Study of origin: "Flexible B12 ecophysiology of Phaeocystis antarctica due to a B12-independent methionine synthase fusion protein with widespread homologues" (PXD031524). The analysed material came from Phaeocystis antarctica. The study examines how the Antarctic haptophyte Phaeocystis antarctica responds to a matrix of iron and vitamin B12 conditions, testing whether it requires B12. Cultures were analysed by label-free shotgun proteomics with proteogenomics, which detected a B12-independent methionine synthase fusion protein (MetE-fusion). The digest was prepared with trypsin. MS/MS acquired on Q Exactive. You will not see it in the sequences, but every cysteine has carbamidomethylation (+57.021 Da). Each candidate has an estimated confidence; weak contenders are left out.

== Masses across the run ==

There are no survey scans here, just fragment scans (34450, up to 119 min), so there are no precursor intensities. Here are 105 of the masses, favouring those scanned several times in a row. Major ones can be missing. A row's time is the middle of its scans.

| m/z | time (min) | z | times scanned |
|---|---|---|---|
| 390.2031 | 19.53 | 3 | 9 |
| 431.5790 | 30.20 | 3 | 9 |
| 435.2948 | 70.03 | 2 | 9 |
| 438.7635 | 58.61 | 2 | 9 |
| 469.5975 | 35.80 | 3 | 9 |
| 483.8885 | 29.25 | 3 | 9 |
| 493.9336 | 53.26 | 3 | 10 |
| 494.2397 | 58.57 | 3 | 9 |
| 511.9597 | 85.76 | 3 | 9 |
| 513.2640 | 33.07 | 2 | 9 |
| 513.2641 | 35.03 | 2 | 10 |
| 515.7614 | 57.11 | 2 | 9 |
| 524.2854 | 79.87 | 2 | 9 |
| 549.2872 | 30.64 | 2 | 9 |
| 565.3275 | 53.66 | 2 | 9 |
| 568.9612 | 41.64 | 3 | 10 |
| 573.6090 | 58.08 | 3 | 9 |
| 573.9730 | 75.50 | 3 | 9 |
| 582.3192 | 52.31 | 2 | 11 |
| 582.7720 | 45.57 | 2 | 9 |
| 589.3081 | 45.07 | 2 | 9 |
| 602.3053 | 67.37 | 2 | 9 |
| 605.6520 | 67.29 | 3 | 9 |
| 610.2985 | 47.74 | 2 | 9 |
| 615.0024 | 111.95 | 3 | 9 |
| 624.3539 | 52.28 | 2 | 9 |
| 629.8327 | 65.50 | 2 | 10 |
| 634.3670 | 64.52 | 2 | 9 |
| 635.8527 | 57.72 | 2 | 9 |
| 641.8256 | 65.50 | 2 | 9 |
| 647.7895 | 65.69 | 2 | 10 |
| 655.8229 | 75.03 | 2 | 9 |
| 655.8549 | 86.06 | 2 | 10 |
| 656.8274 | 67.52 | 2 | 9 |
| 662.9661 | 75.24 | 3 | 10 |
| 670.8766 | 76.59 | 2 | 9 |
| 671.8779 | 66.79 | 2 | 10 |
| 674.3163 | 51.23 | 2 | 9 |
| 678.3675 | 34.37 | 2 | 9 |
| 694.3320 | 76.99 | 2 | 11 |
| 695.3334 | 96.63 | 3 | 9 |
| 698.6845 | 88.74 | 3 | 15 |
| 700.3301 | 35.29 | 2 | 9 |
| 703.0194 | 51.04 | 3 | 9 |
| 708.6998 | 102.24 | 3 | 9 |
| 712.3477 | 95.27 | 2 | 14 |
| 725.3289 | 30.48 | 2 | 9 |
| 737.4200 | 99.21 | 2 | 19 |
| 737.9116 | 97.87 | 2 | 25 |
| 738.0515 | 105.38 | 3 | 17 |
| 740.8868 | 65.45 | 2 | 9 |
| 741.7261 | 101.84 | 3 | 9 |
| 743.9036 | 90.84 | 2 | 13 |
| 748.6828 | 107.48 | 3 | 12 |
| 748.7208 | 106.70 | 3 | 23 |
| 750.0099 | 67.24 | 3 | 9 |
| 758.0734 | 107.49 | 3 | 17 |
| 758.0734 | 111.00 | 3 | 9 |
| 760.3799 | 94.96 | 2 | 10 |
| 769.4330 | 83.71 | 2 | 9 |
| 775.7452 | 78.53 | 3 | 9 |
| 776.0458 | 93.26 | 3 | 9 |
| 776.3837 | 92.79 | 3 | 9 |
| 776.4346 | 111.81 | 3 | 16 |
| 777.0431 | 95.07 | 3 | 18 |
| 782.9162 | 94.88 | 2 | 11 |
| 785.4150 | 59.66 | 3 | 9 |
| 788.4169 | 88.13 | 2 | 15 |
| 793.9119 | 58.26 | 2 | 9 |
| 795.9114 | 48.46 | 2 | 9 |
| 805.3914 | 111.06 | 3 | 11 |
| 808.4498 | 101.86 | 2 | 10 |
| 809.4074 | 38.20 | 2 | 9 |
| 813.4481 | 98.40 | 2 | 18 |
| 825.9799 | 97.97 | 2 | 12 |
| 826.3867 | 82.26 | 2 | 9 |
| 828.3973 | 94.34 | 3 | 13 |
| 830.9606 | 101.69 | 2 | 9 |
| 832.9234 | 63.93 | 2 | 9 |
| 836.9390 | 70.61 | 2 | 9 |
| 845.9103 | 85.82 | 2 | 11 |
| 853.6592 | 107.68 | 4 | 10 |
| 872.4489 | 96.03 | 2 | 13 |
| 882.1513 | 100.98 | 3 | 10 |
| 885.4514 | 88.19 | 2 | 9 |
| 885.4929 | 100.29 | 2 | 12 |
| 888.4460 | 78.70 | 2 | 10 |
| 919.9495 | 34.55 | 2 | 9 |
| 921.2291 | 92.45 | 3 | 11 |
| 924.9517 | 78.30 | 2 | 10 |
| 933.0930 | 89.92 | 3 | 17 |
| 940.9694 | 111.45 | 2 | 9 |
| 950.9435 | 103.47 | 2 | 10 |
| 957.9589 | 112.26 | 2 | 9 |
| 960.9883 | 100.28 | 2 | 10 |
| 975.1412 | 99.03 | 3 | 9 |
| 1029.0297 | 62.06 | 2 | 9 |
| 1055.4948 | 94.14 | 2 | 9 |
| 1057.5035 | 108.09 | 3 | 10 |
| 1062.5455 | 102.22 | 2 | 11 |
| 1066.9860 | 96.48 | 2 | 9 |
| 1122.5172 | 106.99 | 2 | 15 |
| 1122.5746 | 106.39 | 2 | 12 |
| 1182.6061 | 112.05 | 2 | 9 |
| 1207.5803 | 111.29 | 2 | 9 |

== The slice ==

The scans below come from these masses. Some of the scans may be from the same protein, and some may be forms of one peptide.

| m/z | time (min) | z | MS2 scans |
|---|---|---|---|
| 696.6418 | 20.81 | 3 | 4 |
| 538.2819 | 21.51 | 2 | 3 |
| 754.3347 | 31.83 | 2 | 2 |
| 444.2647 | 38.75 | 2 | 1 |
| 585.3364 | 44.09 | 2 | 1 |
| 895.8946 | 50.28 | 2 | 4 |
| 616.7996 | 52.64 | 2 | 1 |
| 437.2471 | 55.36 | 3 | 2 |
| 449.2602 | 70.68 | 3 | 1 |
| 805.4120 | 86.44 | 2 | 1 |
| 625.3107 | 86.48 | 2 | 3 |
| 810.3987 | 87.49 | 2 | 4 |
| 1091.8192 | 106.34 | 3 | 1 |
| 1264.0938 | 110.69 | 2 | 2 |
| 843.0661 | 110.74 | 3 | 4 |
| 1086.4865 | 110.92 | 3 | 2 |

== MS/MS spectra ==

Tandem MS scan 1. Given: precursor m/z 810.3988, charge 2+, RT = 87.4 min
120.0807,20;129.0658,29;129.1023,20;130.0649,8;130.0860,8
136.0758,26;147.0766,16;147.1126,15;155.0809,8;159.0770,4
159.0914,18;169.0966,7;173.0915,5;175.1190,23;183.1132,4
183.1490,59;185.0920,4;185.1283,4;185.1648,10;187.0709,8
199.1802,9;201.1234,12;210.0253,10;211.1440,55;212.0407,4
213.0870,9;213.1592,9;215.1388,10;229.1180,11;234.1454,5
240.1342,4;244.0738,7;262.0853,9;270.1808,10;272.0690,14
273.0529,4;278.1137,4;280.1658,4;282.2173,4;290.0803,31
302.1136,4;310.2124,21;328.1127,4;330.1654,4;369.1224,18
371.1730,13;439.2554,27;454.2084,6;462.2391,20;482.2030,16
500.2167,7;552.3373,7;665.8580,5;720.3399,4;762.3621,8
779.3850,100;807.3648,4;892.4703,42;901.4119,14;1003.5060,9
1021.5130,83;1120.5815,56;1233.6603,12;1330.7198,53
Assignment: ECPLVELPLCYAR
Reliability: 99%
From: AMP-dependent synthetase/ligase domain-containing protein (PANT1444_LOCUS4078, A0A7S0E7J9)
Ions assigned: 779.3850 y6, 1021.5130 y8, 183.1490 int. PL-CO, 1120.5815 y9, 211.1440 int. PL, 1330.7198 y11, 892.4703 y7, 290.0803 b2, 439.2554 int. PLVE, 136.0758 imm Y, 175.1190 y1, 310.2124 int. PLV, 369.1224 b3-H2O, 482.2030 b4-H2O, 272.0690 b2-H2O, 371.1730 int. CPL, 201.1234 int. VE-CO, 1233.6603 y10, 229.1180 int. VE, 185.1648 int. LV-CO, 213.1592 int. LV, 262.0853 a2, 1003.5060 y8-H2O, 762.3621 y6-NH3, 500.2167 b4, 552.3373 int. PLVEL, 665.8580 y11^2

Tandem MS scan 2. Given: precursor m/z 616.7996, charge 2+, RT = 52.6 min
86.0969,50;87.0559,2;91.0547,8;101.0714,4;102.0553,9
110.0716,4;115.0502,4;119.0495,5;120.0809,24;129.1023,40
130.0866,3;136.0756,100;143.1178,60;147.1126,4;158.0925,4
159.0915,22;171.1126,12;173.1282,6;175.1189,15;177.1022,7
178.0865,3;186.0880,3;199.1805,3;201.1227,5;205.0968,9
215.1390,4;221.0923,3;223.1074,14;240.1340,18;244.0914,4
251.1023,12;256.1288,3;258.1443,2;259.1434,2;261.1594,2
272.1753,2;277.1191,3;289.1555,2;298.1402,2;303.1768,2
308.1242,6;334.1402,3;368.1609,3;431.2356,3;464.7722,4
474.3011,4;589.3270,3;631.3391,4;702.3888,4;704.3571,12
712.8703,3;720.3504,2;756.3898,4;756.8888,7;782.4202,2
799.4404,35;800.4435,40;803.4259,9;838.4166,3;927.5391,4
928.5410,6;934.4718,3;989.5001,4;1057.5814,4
Assignment: GGEWVDDVVTR
Reliability: 90%
From: Myosin motor domain-containing protein (PANT1444_LOCUS8416, A0A7S0HLT6)
Ions assigned: 159.0915 imm W, 175.1189 y1, 704.3571 y6, 803.4259 y7, 102.0553 imm E, 158.0925 y1-NH3, 474.3011 y4, 244.0914 b3, 989.5001 y8, 115.0502 b2, 589.3270 y5, 87.0559 a2, 259.1434 y2-NH3
Likely interfering peptide: GIYSYGFEKPSAIQQR, charge 3, m/z 615.32; its peaks: 171.1126 b2, 303.1768 y2, 431.2356 y3, 702.3888 y6, 799.4404 y7, 927.5391 y8

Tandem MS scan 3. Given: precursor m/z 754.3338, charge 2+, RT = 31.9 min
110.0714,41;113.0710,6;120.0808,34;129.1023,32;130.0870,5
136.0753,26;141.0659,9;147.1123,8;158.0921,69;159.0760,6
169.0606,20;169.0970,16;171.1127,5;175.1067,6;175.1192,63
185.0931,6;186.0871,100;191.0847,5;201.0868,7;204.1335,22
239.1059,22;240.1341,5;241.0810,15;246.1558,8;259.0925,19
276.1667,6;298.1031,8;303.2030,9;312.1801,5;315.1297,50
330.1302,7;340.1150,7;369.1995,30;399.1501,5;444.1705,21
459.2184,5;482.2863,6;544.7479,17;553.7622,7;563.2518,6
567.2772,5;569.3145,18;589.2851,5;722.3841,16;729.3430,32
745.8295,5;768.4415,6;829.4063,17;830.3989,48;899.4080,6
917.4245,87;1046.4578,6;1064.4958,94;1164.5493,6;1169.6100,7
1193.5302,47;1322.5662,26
Assignment: NAEEFSTCSLGHR
Reliability: 99%
From: AMP-dependent synthetase/ligase domain-containing protein (PANT1444_LOCUS4078, A0A7S0E7J9)
Ions assigned: 186.0871 b2, 1064.4958 y9, 917.4245 y8, 158.0921 a2, 175.1192 y1, 315.1297 b3, 830.3989 y7, 1193.5302 y10, 110.0714 imm H, 120.0808 imm F, 729.3430 y6, 369.1995 y3, 1322.5662 y11, 444.1705 b4, 169.0606 b2-NH3, 259.0925 int. EE, 569.3145 y5, 241.0810 int. EE-H2O, 298.1031 b3-NH3, 330.1302 int. AEE, 201.0868 int. AE, 899.4080 y8-H2O, 482.2863 y4, 171.1127 int. LG, 312.1801 y2, 745.8295 precursor-NH3^2, 459.2184 y8^2

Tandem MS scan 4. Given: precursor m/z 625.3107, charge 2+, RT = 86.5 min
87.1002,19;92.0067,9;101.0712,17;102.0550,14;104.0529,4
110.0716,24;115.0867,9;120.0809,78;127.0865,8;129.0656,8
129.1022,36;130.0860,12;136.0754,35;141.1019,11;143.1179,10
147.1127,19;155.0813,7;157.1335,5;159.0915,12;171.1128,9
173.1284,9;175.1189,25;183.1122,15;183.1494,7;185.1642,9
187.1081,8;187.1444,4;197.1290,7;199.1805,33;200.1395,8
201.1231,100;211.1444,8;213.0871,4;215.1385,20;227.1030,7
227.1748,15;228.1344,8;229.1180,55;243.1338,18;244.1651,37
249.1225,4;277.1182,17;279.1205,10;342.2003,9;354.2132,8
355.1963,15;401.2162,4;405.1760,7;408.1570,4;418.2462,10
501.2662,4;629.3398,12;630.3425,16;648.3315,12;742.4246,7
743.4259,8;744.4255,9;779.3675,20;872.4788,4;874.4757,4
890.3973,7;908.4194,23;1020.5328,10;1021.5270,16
Assignment: DLIEMFEQPK
Reliability: 99%
From: Myosin motor domain-containing protein (PANT1444_LOCUS8416, A0A7S0HLT6)
Ions assigned: 201.1231 a2, 120.0809 imm F, 229.1180 b2, 244.1651 y2, 129.1022 y1-H2O, 199.1805 int. LI-CO, 908.4194 y7, 779.3675 y6, 215.1385 int. IE-CO, 147.1127 y1, 243.1338 int. IE, 277.1182 int. FE, 101.0712 imm Q, 227.1748 int. LI, 355.1963 y3-NH3, 102.0550 imm E, 648.3315 y5, 130.0860 y1-NH3, 342.2003 b3, 354.2132 y3-H2O, 890.3973 y7-H2O, 405.1760 int. FEQ, 501.2662 y4, 249.1225 int. FE-CO, 408.1570 int. EMF, 104.0529 imm M

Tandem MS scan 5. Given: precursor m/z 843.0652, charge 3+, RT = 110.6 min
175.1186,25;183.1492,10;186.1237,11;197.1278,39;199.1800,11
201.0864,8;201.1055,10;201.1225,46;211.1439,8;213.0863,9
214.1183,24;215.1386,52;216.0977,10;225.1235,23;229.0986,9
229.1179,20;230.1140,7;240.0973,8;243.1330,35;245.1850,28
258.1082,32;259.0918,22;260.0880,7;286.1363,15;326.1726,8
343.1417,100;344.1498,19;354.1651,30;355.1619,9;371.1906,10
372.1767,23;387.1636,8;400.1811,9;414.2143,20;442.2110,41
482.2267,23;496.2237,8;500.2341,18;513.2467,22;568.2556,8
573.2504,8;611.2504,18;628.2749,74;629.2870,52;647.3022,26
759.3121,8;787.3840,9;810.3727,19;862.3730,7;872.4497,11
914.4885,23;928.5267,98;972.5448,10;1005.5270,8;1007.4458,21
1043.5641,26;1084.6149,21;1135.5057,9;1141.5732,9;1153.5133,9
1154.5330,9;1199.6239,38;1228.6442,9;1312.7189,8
Assignment: EIEQFYNTQIEEMPMNVADLI
Reliability: 90%
From: RNA helicase (PANT1444_LOCUS18692, A0A6T7TRS1)
Ions assigned: 343.1417 int. PMN, 628.2749 int. PMNVAD, 215.1386 a2, 629.2870 b5-H2O, 442.2110 int. PMNV, 243.1330 b2, 354.1651 b3-H2O, 245.1850 y2, 647.3022 b5, 225.1235 b2-H2O, 482.2267 b4-H2O, 372.1767 b3, 513.2467 int. PMNVA, 1007.4458 b8-H2O, 810.3727 b6, 500.2341 b4, 872.4497 y8, 371.1906 int. IEQ, 1135.5057 b9-H2O, 400.1811 int. NVAD, 1153.5133 b9

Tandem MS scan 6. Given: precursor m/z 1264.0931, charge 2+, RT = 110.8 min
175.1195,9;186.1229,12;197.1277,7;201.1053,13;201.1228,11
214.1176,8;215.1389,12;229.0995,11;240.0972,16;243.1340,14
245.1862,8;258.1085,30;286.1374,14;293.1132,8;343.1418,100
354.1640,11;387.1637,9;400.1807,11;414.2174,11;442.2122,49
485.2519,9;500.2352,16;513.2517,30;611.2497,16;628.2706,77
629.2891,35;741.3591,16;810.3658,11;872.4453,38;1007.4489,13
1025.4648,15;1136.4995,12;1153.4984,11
The same neutral mass as scan 5, at another charge and at about the same time. Recurring here: that scan's b2, b4, b6 and y2.
Assignment: EIEQFYNTQIEEMPMNVADLI
Reliability: 90%
From: RNA helicase (PANT1444_LOCUS18692, A0A6T7TRS1)
Ions assigned: 343.1418 int. PMN, 442.2122 int. PMNV, 629.2891 b5-H2O, 513.2517 int. PMNVA, 500.2352 b4, 1025.4648 b8, 286.1374 int. VAD, 243.1340 b2, 1007.4489 b8-H2O, 215.1389 a2, 1136.4995 b9-NH3, 810.3658 b6, 400.1807 int. NVAD, 354.1640 b3-H2O, 245.1862 y2

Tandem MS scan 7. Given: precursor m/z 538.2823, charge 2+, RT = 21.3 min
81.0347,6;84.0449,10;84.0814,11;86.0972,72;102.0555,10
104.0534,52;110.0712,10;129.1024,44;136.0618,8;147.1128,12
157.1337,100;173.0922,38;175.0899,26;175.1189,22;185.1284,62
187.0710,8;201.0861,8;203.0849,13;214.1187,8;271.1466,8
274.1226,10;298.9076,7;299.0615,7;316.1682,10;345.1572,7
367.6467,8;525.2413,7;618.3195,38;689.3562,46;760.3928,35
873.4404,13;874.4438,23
Assignment: AIMAAGGGSAAAK
Reliability: 90%
From: Myosin motor domain-containing protein (PANT1444_LOCUS8416, A0A7S0HLT6)
Ions assigned: 157.1337 a2, 86.0972 imm L/I, 185.1284 b2, 104.0534 imm M, 689.3562 y9, 129.1024 y1-H2O, 618.3195 y8, 760.3928 y10, 175.0899 int. MA-CO, 203.0849 int. MA, 147.1128 y1, 84.0814 imm K-NH3, 274.1226 int. MAA, 316.1682 b3, 214.1187 int. AAA

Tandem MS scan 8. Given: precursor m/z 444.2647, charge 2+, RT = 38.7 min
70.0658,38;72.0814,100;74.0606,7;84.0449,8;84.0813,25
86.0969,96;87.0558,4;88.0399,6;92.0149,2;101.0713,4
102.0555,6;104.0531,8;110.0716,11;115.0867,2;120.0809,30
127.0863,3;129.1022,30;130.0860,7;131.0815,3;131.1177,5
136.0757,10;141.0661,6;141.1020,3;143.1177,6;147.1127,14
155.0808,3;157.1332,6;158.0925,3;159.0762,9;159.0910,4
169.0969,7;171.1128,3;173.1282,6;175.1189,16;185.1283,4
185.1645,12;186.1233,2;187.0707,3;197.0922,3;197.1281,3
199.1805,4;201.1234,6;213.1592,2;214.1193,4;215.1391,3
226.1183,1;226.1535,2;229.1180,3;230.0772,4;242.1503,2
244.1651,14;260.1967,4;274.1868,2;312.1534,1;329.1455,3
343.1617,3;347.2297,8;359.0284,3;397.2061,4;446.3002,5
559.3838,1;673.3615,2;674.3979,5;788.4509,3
Assignment: VNDLVSLK
Reliability: 99%
From: Myosin motor domain-containing protein (PANT1444_LOCUS8416, A0A7S0HLT6)
Ions assigned: 72.0814 imm V, 86.0969 imm L/I, 129.1022 y1-H2O, 84.0813 imm K-NH3, 147.1127 y1, 185.1645 int. LV-CO, 347.2297 y3, 130.0860 y1-NH3, 173.1282 int. SL-CO, 88.0399 imm D, 201.1234 int. SL, 446.3002 y4, 674.3979 y6, 87.0558 imm N, 230.0772 int. ND, 260.1967 y2, 214.1193 b2, 229.1180 int. DL, 197.0922 b2-NH3, 343.1617 int. NDL, 788.4509 y7, 329.1455 b3, 215.1391 y4-NH3^2, 213.1592 int. LV, 186.1233 a2, 559.3838 y5

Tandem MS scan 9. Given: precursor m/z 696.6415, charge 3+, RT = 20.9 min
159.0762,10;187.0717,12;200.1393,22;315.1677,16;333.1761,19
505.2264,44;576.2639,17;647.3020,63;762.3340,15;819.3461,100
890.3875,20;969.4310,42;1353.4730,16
Assignment: AKPADGEGGGEASAAGDAAGDEGK
Reliability: 90%
From: Tudor-knot domain-containing protein (PANT1444_LOCUS10993, A0A7S0EN72)
Ions assigned: 819.3461 y9, 647.3020 y7, 505.2264 y5, 969.4310 b11, 200.1393 b2, 890.3875 y10, 333.1761 y3, 576.2639 y6, 315.1677 y3-H2O, 762.3340 y8, 187.0717 int. AD, 159.0762 int. AS

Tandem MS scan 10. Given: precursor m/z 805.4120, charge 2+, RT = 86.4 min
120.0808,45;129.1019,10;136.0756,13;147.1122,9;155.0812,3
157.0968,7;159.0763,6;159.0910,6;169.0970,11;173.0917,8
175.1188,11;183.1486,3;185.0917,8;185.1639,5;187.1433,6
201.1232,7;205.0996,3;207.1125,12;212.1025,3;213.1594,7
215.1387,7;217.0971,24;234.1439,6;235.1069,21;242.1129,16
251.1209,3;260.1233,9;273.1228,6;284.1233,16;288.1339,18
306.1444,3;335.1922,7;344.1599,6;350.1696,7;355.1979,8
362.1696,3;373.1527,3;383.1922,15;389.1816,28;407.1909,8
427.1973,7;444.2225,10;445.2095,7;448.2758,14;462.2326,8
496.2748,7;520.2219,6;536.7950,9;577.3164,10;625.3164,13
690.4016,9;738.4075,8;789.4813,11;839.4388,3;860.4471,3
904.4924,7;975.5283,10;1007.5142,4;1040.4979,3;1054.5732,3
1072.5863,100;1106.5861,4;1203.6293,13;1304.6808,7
Assignment: FSATMPADVLELTSK
Reliability: 99%
From: RNA helicase (PANT1444_LOCUS18692, A0A6T7TRS1)
Ions assigned: 1072.5863 y10, 120.0808 imm F, 389.1816 b4-H2O, 217.0971 b2-H2O, 235.1069 b2, 288.1339 b3-H2O, 284.1233 int. PAD, 242.1129 int. SAT-H2O, 383.1922 int. PADV, 448.2758 y4, 625.3164 int. PADVLE, 1203.6293 y11, 207.1125 a2, 169.0970 int. PA, 577.3164 y5, 129.1019 y1-H2O, 975.5283 y9, 536.7950 y10^2, 147.1122 y1, 690.4016 y6, 260.1233 int. SAT, 407.1909 b4, 173.0917 int. AT, 496.2748 int. PADVL, 1304.6808 y12, 904.4924 y8, 215.1387 int. LT, 335.1922 y3, 213.1594 int. VL, 234.1439 y2, 520.2219 b5-H2O, 187.1433 int. LT-CO, 159.0763 int. SA, 185.1639 int. VL-CO, 155.0812 int. AT-H2O, 1054.5732 y10-H2O, 306.1444 b3

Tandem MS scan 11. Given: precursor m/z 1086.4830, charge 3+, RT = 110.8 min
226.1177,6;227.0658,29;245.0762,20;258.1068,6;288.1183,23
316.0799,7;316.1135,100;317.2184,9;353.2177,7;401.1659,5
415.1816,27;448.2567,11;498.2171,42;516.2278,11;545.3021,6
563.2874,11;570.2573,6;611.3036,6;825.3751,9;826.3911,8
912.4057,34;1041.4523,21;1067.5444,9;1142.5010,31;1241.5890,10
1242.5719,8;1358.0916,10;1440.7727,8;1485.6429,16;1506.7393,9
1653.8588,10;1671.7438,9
Assignment: [+42.0106]-SDAVTLNDDGLVETNWDEVTESFDDMGLK
Reliability: 99%
From: RNA helicase (PANT1444_LOCUS18692, A0A6T7TRS1)
Ions assigned: 316.1135 b3, 498.2171 b5-H2O, 912.4057 y8, 1142.5010 y10, 227.0658 b2-H2O, 415.1816 b4, 288.1183 a3, 1041.4523 y9, 245.0762 b2, 1485.6429 y13, 563.2874 y5, 516.2278 b5, 448.2567 y4, 1241.5890 y11, 317.2184 y3, 825.3751 y7, 1671.7438 y14, 1242.5719 b12, 611.3036 b6-H2O, 401.1659 int. DDGL

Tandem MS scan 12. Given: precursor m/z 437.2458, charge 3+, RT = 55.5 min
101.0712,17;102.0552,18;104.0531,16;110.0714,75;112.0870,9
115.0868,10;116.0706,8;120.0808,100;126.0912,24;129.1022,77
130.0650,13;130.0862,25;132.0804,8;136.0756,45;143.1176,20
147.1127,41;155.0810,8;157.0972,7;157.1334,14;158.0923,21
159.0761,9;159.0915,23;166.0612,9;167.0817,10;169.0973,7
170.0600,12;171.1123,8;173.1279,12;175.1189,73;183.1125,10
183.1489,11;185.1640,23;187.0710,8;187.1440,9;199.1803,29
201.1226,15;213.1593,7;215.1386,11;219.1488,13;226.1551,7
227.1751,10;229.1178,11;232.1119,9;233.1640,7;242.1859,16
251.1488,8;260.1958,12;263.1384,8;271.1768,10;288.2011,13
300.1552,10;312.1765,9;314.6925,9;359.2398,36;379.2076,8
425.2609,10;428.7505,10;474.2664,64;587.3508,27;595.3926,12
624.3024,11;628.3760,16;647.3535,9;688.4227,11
Assignment: QLHTSGVLDALR
Reliability: 99%
From: Myosin motor domain-containing protein (PANT1444_LOCUS8416, A0A7S0HLT6)
Ions assigned: 110.0714 imm H, 175.1189 y1, 474.2664 y4, 359.2398 y3, 587.3508 y5, 158.0923 y1-NH3, 101.0712 a1, 288.2011 y2, 300.1552 int. LDA, 271.1768 y2-NH3, 112.0870 imm R-NH3, 379.2076 b3

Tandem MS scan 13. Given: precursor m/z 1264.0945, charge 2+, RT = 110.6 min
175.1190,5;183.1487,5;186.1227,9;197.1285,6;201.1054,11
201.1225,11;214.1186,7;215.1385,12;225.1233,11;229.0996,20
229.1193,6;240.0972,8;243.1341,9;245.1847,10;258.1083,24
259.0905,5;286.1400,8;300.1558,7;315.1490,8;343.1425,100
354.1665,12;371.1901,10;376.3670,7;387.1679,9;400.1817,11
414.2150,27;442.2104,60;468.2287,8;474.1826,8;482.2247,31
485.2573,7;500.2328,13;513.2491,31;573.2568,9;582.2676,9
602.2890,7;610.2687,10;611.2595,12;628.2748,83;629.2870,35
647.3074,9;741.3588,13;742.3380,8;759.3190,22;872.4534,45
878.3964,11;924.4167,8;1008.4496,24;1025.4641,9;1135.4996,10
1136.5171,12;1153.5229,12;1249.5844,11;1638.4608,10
Same neutral mass as scan 5, at another charge and at about the same time. Recurring here: scan 5's b2, b4, b5, b9, y2 and y8.
Assignment: EIEQFYNTQIEEMPMNVADLI
Reliability: 90%
From: RNA helicase (PANT1444_LOCUS18692, A0A6T7TRS1)
Ions assigned: 343.1425 int. PMN, 628.2748 int. PMNVAD, 442.2104 int. PMNV, 872.4534 y8, 629.2870 b5-H2O, 513.2491 int. PMNVA, 482.2247 b4-H2O, 1008.4496 b8-NH3, 500.2328 b4, 1153.5229 b9, 215.1385 a2, 354.1665 b3-H2O, 1249.5844 b10-NH3, 400.1817 int. NVAD, 225.1233 b2-H2O, 1135.4996 b9-H2O, 245.1847 y2, 1025.4641 b8, 243.1341 b2, 647.3074 b5, 286.1400 int. VAD, 924.4167 b7, 474.1826 int. MPMN, 300.1558 int. ADL

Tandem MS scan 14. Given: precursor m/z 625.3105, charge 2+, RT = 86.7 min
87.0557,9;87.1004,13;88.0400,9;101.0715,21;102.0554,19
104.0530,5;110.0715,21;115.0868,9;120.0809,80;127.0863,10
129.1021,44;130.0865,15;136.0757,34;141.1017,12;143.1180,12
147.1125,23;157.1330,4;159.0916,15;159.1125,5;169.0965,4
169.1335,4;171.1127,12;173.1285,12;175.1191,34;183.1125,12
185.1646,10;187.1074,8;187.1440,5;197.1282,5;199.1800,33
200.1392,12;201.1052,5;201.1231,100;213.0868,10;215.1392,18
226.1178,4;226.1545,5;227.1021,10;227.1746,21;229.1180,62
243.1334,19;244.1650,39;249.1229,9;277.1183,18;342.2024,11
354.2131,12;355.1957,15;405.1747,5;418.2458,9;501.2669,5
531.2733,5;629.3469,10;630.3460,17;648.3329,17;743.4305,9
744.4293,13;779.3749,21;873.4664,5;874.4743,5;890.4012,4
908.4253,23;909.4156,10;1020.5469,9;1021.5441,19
Same precursor as scan 4 and at about the same time. Recurring here: scan 4's b2, b3, y1, y2, y4, y5, y6 and y7.
Assignment: DLIEMFEQPK
Reliability: 99%
From: Myosin motor domain-containing protein (PANT1444_LOCUS8416, A0A7S0HLT6)
Ions assigned: 201.1231 a2, 120.0809 imm F, 229.1180 b2, 129.1021 y1-H2O, 244.1650 y2, 199.1800 int. LI-CO, 147.1125 y1, 908.4253 y7, 101.0715 imm Q, 227.1746 int. LI, 779.3749 y6, 243.1334 int. IE, 102.0554 imm E, 215.1392 int. IE-CO, 277.1183 int. FE, 648.3329 y5, 130.0865 y1-NH3, 355.1957 y3-NH3, 354.2131 y3-H2O, 342.2024 b3, 88.0400 a1, 249.1229 int. FE-CO, 226.1545 y2-H2O, 104.0530 imm M, 501.2669 y4, 405.1747 int. FEQ, 890.4012 y7-H2O, 226.1178 int. QP

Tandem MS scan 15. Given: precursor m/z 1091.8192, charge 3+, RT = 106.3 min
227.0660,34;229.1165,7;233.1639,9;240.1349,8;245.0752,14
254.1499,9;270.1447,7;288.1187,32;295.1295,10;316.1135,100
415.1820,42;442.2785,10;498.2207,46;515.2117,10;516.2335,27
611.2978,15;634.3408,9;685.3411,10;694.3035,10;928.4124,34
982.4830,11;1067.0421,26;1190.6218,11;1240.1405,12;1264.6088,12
Relative to scan 11, the neutral mass is about 16.01 Da heavier. The peaks in common include that scan's b2, b3, b4 and b5. Shifted by that mass: that scan's y8 to 928.4124.
Assignment: [+42.0106]-SDAVTLNDDGLVETNWDEVTESFDDM[+15.9949]GLK
Reliability: 60%
Alternative assignments: another sequence or form, 40%
From: RNA helicase (PANT1444_LOCUS18692, A0A6T7TRS1), if the peptide is right
Ions assigned: 316.1135 b3, 498.2207 b5-H2O, 415.1820 b4, 227.0660 b2-H2O, 928.4124 y8, 288.1187 a3, 516.2335 b5, 611.2978 b6-H2O, 245.0752 b2, 694.3035 y6, 229.1165 int. VE

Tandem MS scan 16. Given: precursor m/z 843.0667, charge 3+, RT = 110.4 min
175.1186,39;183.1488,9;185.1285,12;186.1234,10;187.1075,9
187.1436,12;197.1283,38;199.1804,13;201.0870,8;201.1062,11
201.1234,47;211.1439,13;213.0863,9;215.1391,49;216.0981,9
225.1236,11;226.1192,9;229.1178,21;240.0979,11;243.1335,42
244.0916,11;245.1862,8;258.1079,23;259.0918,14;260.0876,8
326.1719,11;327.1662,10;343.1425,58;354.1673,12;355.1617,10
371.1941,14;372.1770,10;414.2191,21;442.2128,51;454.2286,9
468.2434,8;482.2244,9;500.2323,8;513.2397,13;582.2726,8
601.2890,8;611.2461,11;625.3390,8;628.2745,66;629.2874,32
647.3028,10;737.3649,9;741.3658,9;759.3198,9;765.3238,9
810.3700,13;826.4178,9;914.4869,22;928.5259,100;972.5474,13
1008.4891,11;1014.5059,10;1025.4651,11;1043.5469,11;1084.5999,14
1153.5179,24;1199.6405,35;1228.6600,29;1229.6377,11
The same neutral mass as scan 13, in a different charge state and at about the same time. Recurring here: that scan's b2, b4, b5, b8, b9 and y2.
Assignment: EIEQFYNTQIEEMPMNVADLI
Reliability: 90%
From: RNA helicase (PANT1444_LOCUS18692, A0A6T7TRS1)
Ions assigned: 628.2745 int. PMNVAD, 343.1425 int. PMN, 442.2128 int. PMNV, 215.1391 a2, 243.1335 b2, 629.2874 b5-H2O, 1153.5179 b9, 371.1941 int. IEQ, 810.3700 b6, 354.1673 b3-H2O, 1025.4651 b8, 225.1236 b2-H2O, 647.3028 b5, 372.1770 b3, 482.2244 b4-H2O, 500.2323 b4, 245.1862 y2

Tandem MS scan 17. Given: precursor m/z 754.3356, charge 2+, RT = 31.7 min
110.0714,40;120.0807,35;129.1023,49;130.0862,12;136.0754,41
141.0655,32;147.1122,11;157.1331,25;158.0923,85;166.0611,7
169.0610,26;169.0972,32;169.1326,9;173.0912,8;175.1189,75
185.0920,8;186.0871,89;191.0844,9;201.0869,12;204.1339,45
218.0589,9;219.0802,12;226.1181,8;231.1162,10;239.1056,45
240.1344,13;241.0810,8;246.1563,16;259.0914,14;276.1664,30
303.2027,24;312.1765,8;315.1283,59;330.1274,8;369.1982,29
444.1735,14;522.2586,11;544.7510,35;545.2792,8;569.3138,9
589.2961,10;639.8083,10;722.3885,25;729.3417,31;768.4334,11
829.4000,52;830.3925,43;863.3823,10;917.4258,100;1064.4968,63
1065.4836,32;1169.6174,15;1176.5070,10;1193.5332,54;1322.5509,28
Same precursor as scan 3 and at about the same time. Shared peaks include scan 3's y2, y3, y5, y6, y7, y8, y9 and y10.
Assignment: NAEEFSTCSLGHR
Reliability: 99%
From: AMP-dependent synthetase/ligase domain-containing protein (PANT1444_LOCUS4078, A0A7S0E7J9)
Ions assigned: 917.4258 y8, 186.0871 b2, 158.0923 a2, 175.1189 y1, 1064.4968 y9, 315.1283 b3, 1193.5332 y10, 830.3925 y7, 110.0714 imm H, 120.0807 imm F, 729.3417 y6, 369.1982 y3, 169.0610 b2-NH3, 259.0914 int. EE, 444.1735 b4, 201.0869 int. AE, 1176.5070 y10-NH3, 569.3138 y5, 330.1274 int. AEE, 241.0810 int. EE-H2O, 173.0912 int. AE-CO, 312.1765 y2

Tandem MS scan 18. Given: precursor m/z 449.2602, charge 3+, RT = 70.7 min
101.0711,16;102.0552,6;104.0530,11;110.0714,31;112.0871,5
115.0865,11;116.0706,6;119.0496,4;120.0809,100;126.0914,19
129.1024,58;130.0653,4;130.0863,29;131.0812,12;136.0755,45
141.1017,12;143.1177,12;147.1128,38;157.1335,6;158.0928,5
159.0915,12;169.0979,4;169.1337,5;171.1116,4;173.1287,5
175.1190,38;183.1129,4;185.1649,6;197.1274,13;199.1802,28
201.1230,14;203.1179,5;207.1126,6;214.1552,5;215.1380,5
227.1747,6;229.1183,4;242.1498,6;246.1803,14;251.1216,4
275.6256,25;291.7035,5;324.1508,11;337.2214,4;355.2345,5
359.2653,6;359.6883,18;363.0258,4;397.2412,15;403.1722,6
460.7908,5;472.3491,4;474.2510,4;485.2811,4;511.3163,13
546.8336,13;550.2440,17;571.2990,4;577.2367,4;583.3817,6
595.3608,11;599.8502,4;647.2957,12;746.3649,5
Assignment: FMRDPVQILVK
Reliability: 99%
From: RNA helicase (PANT1444_LOCUS18692, A0A6T7TRS1)
Ions assigned: 120.0809 imm F, 129.1024 y1-H2O, 147.1128 y1, 130.0863 y1-NH3, 275.6256 b4^2, 550.2440 b4, 101.0711 imm Q, 246.1803 y2, 647.2957 b5, 324.1508 b5^2, 104.0530 imm M, 403.1722 int. MRD, 583.3817 y5-NH3, 359.2653 y3, 746.3649 b6, 112.0871 imm R-NH3, 355.2345 int. QIL, 251.1216 a2, 472.3491 y4, 599.8502 y10^2

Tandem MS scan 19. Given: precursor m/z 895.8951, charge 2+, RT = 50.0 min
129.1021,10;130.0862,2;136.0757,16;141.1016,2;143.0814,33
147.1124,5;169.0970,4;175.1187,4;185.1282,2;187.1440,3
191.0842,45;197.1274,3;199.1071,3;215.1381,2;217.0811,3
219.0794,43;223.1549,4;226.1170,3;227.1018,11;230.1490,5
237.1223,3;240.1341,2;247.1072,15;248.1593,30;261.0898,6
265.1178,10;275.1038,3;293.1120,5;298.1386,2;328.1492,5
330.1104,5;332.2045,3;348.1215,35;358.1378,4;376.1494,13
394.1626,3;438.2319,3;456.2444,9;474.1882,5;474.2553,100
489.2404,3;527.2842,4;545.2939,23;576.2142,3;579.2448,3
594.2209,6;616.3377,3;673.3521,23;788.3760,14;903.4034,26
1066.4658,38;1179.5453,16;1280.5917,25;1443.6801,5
Assignment: SMEYTLYDDGAAPETK
Reliability: 99%
From: Myosin motor domain-containing protein (PANT1444_LOCUS8416, A0A7S0HLT6)
Ions assigned: 474.2553 y4, 191.0842 a2, 219.0794 b2, 1066.4658 y10, 348.1215 b3, 143.0814 int. AA, 248.1593 y2, 903.4034 y9, 1280.5917 y12, 545.2939 y5, 673.3521 y7, 1179.5453 y11, 136.0757 imm Y, 247.1072 int. YT-H2O, 788.3760 y8, 376.1494 int. EYT-H2O, 227.1018 int. PE, 129.1021 y1-H2O, 265.1178 int. YT, 456.2444 y4-H2O, 261.0898 int. ME, 594.2209 b5-H2O, 328.1492 int. PET, 330.1104 b3-H2O, 147.1124 y1, 293.1120 int. EY, 230.1490 y2-H2O, 169.0970 int. AP, 527.2842 y5-H2O, 394.1626 int. EYT, 199.1071 int. PE-CO, 275.1038 int. EY-H2O, 187.1440 int. TL-CO, 197.1274 int. TL-H2O, 237.1223 int. YT-CO, 240.1341 int. AAP, 298.1386 int. APE, 130.0862 y1-NH3, 215.1381 int. TL, 141.1016 int. AP-CO

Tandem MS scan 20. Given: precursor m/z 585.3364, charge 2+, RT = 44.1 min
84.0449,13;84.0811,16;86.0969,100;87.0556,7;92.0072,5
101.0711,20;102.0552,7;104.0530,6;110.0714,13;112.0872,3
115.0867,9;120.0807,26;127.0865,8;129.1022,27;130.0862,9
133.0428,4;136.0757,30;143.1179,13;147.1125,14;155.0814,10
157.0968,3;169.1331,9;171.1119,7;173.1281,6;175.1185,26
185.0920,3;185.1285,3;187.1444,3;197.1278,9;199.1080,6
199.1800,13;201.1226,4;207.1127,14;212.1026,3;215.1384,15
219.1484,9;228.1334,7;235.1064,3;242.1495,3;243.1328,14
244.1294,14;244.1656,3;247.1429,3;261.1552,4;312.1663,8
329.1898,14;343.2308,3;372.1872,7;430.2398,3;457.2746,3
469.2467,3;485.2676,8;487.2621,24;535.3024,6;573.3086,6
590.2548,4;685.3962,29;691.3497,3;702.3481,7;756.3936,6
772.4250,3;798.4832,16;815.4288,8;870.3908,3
Assignment: SGVQLVVGTPGR
Reliability: 99%
From: RNA helicase (PANT1444_LOCUS18692, A0A6T7TRS1)
Ions assigned: 86.0969 imm L/I, 685.3962 y7, 175.1185 y1, 487.2621 y5, 101.0711 imm Q, 798.4832 y8, 244.1294 b3, 329.1898 y3, 84.0449 imm Q-NH3, 312.1663 y3-NH3, 485.2676 b5, 372.1872 b4, 469.2467 y5-H2O, 112.0872 imm R-NH3, 457.2746 a5, 430.2398 y4

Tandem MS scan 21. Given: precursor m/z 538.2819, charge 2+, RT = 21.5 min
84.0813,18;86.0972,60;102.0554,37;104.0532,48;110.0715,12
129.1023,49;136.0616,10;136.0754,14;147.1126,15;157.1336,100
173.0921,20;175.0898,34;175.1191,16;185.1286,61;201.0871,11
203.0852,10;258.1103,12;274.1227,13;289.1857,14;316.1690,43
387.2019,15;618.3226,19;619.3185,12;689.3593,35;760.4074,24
The same precursor as scan 7 and at about the same time. Recurring here: that scan's b2, b3, y1, y8, y9 and y10.
Assignment: AIMAAGGGSAAAK
Reliability: 99%
From: Myosin motor domain-containing protein (PANT1444_LOCUS8416, A0A7S0HLT6)
Ions assigned: 157.1336 a2, 185.1286 b2, 86.0972 imm L/I, 129.1023 y1-H2O, 104.0532 imm M, 316.1690 b3, 689.3593 y9, 175.0898 int. MA-CO, 760.4074 y10, 618.3226 y8, 84.0813 imm K-NH3, 147.1126 y1, 387.2019 b4, 289.1857 y3, 274.1227 int. MAA, 203.0852 int. MA

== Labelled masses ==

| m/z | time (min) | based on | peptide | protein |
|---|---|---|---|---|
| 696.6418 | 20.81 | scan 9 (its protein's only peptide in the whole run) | AKPADGEGGGEASAAGDAAGDEGK | Tudor-knot domain-containing protein (A0A7S0EN72) (rests on one peptide) |
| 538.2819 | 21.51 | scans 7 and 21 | AIMAAGGGSAAAK | Myosin motor domain-containing protein (A0A7S0HLT6) |
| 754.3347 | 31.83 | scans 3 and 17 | NAEEFSTCSLGHR | AMP-dependent synthetase/ligase domain-containing protein (A0A7S0E7J9) |
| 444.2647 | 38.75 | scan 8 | VNDLVSLK | Myosin motor domain-containing protein (A0A7S0HLT6) |
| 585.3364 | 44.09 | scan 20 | SGVQLVVGTPGR | RNA helicase (A0A6T7TRS1) |
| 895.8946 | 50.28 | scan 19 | SMEYTLYDDGAAPETK | Myosin motor domain-containing protein (A0A7S0HLT6) |
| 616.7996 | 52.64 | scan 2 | GGEWVDDVVTR | Myosin motor domain-containing protein (A0A7S0HLT6) |
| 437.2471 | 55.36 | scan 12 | QLHTSGVLDALR | Myosin motor domain-containing protein (A0A7S0HLT6) |
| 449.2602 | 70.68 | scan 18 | FMRDPVQILVK | RNA helicase (A0A6T7TRS1) |
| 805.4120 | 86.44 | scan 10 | FSATMPADVLELTSK | RNA helicase (A0A6T7TRS1) |
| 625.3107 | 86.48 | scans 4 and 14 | DLIEMFEQPK | Myosin motor domain-containing protein (A0A7S0HLT6) |
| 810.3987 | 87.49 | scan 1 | ECPLVELPLCYAR | AMP-dependent synthetase/ligase domain-containing protein (A0A7S0E7J9) |
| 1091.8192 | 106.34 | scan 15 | [+42.0106]-SDAVTLNDDGLVETNWDEVTESFDDM[+15.9949]GLK (uncertain) | RNA helicase (A0A6T7TRS1), if the peptide is right |
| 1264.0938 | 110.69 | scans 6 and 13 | EIEQFYNTQIEEMPMNVADLI | RNA helicase (A0A6T7TRS1) |
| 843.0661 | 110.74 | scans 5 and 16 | EIEQFYNTQIEEMPMNVADLI | RNA helicase (A0A6T7TRS1) |
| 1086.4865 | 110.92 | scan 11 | [+42.0106]-SDAVTLNDDGLVETNWDEVTESFDDMGLK | RNA helicase (A0A6T7TRS1) |

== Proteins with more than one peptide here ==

- Scans 1, 3 and 17: 2 peptides of AMP-dependent synthetase/ligase domain-containing protein (PANT1444_LOCUS4078, A0A7S0E7J9). These scans cover residues 157-169 and 214-226 of its 329 residues.
- Scans 2, 4, 7, 8, 12, 14, 19 and 21: 6 peptides of Myosin motor domain-containing protein (PANT1444_LOCUS8416, A0A7S0HLT6). These scans cover residues 432-441, 588-610, 1036-1048, 1194-1209 and 1271-1278 of its 1358 residues.
- Scans 5, 6, 10, 11, 13, 16, 18 and 20: 5 peptides of RNA helicase (PANT1444_LOCUS18692, A0A6T7TRS1). These scans cover residues 2-30, 139-150, 201-226 and 375-395 of its 395 residues. Scan 15 may belong here too.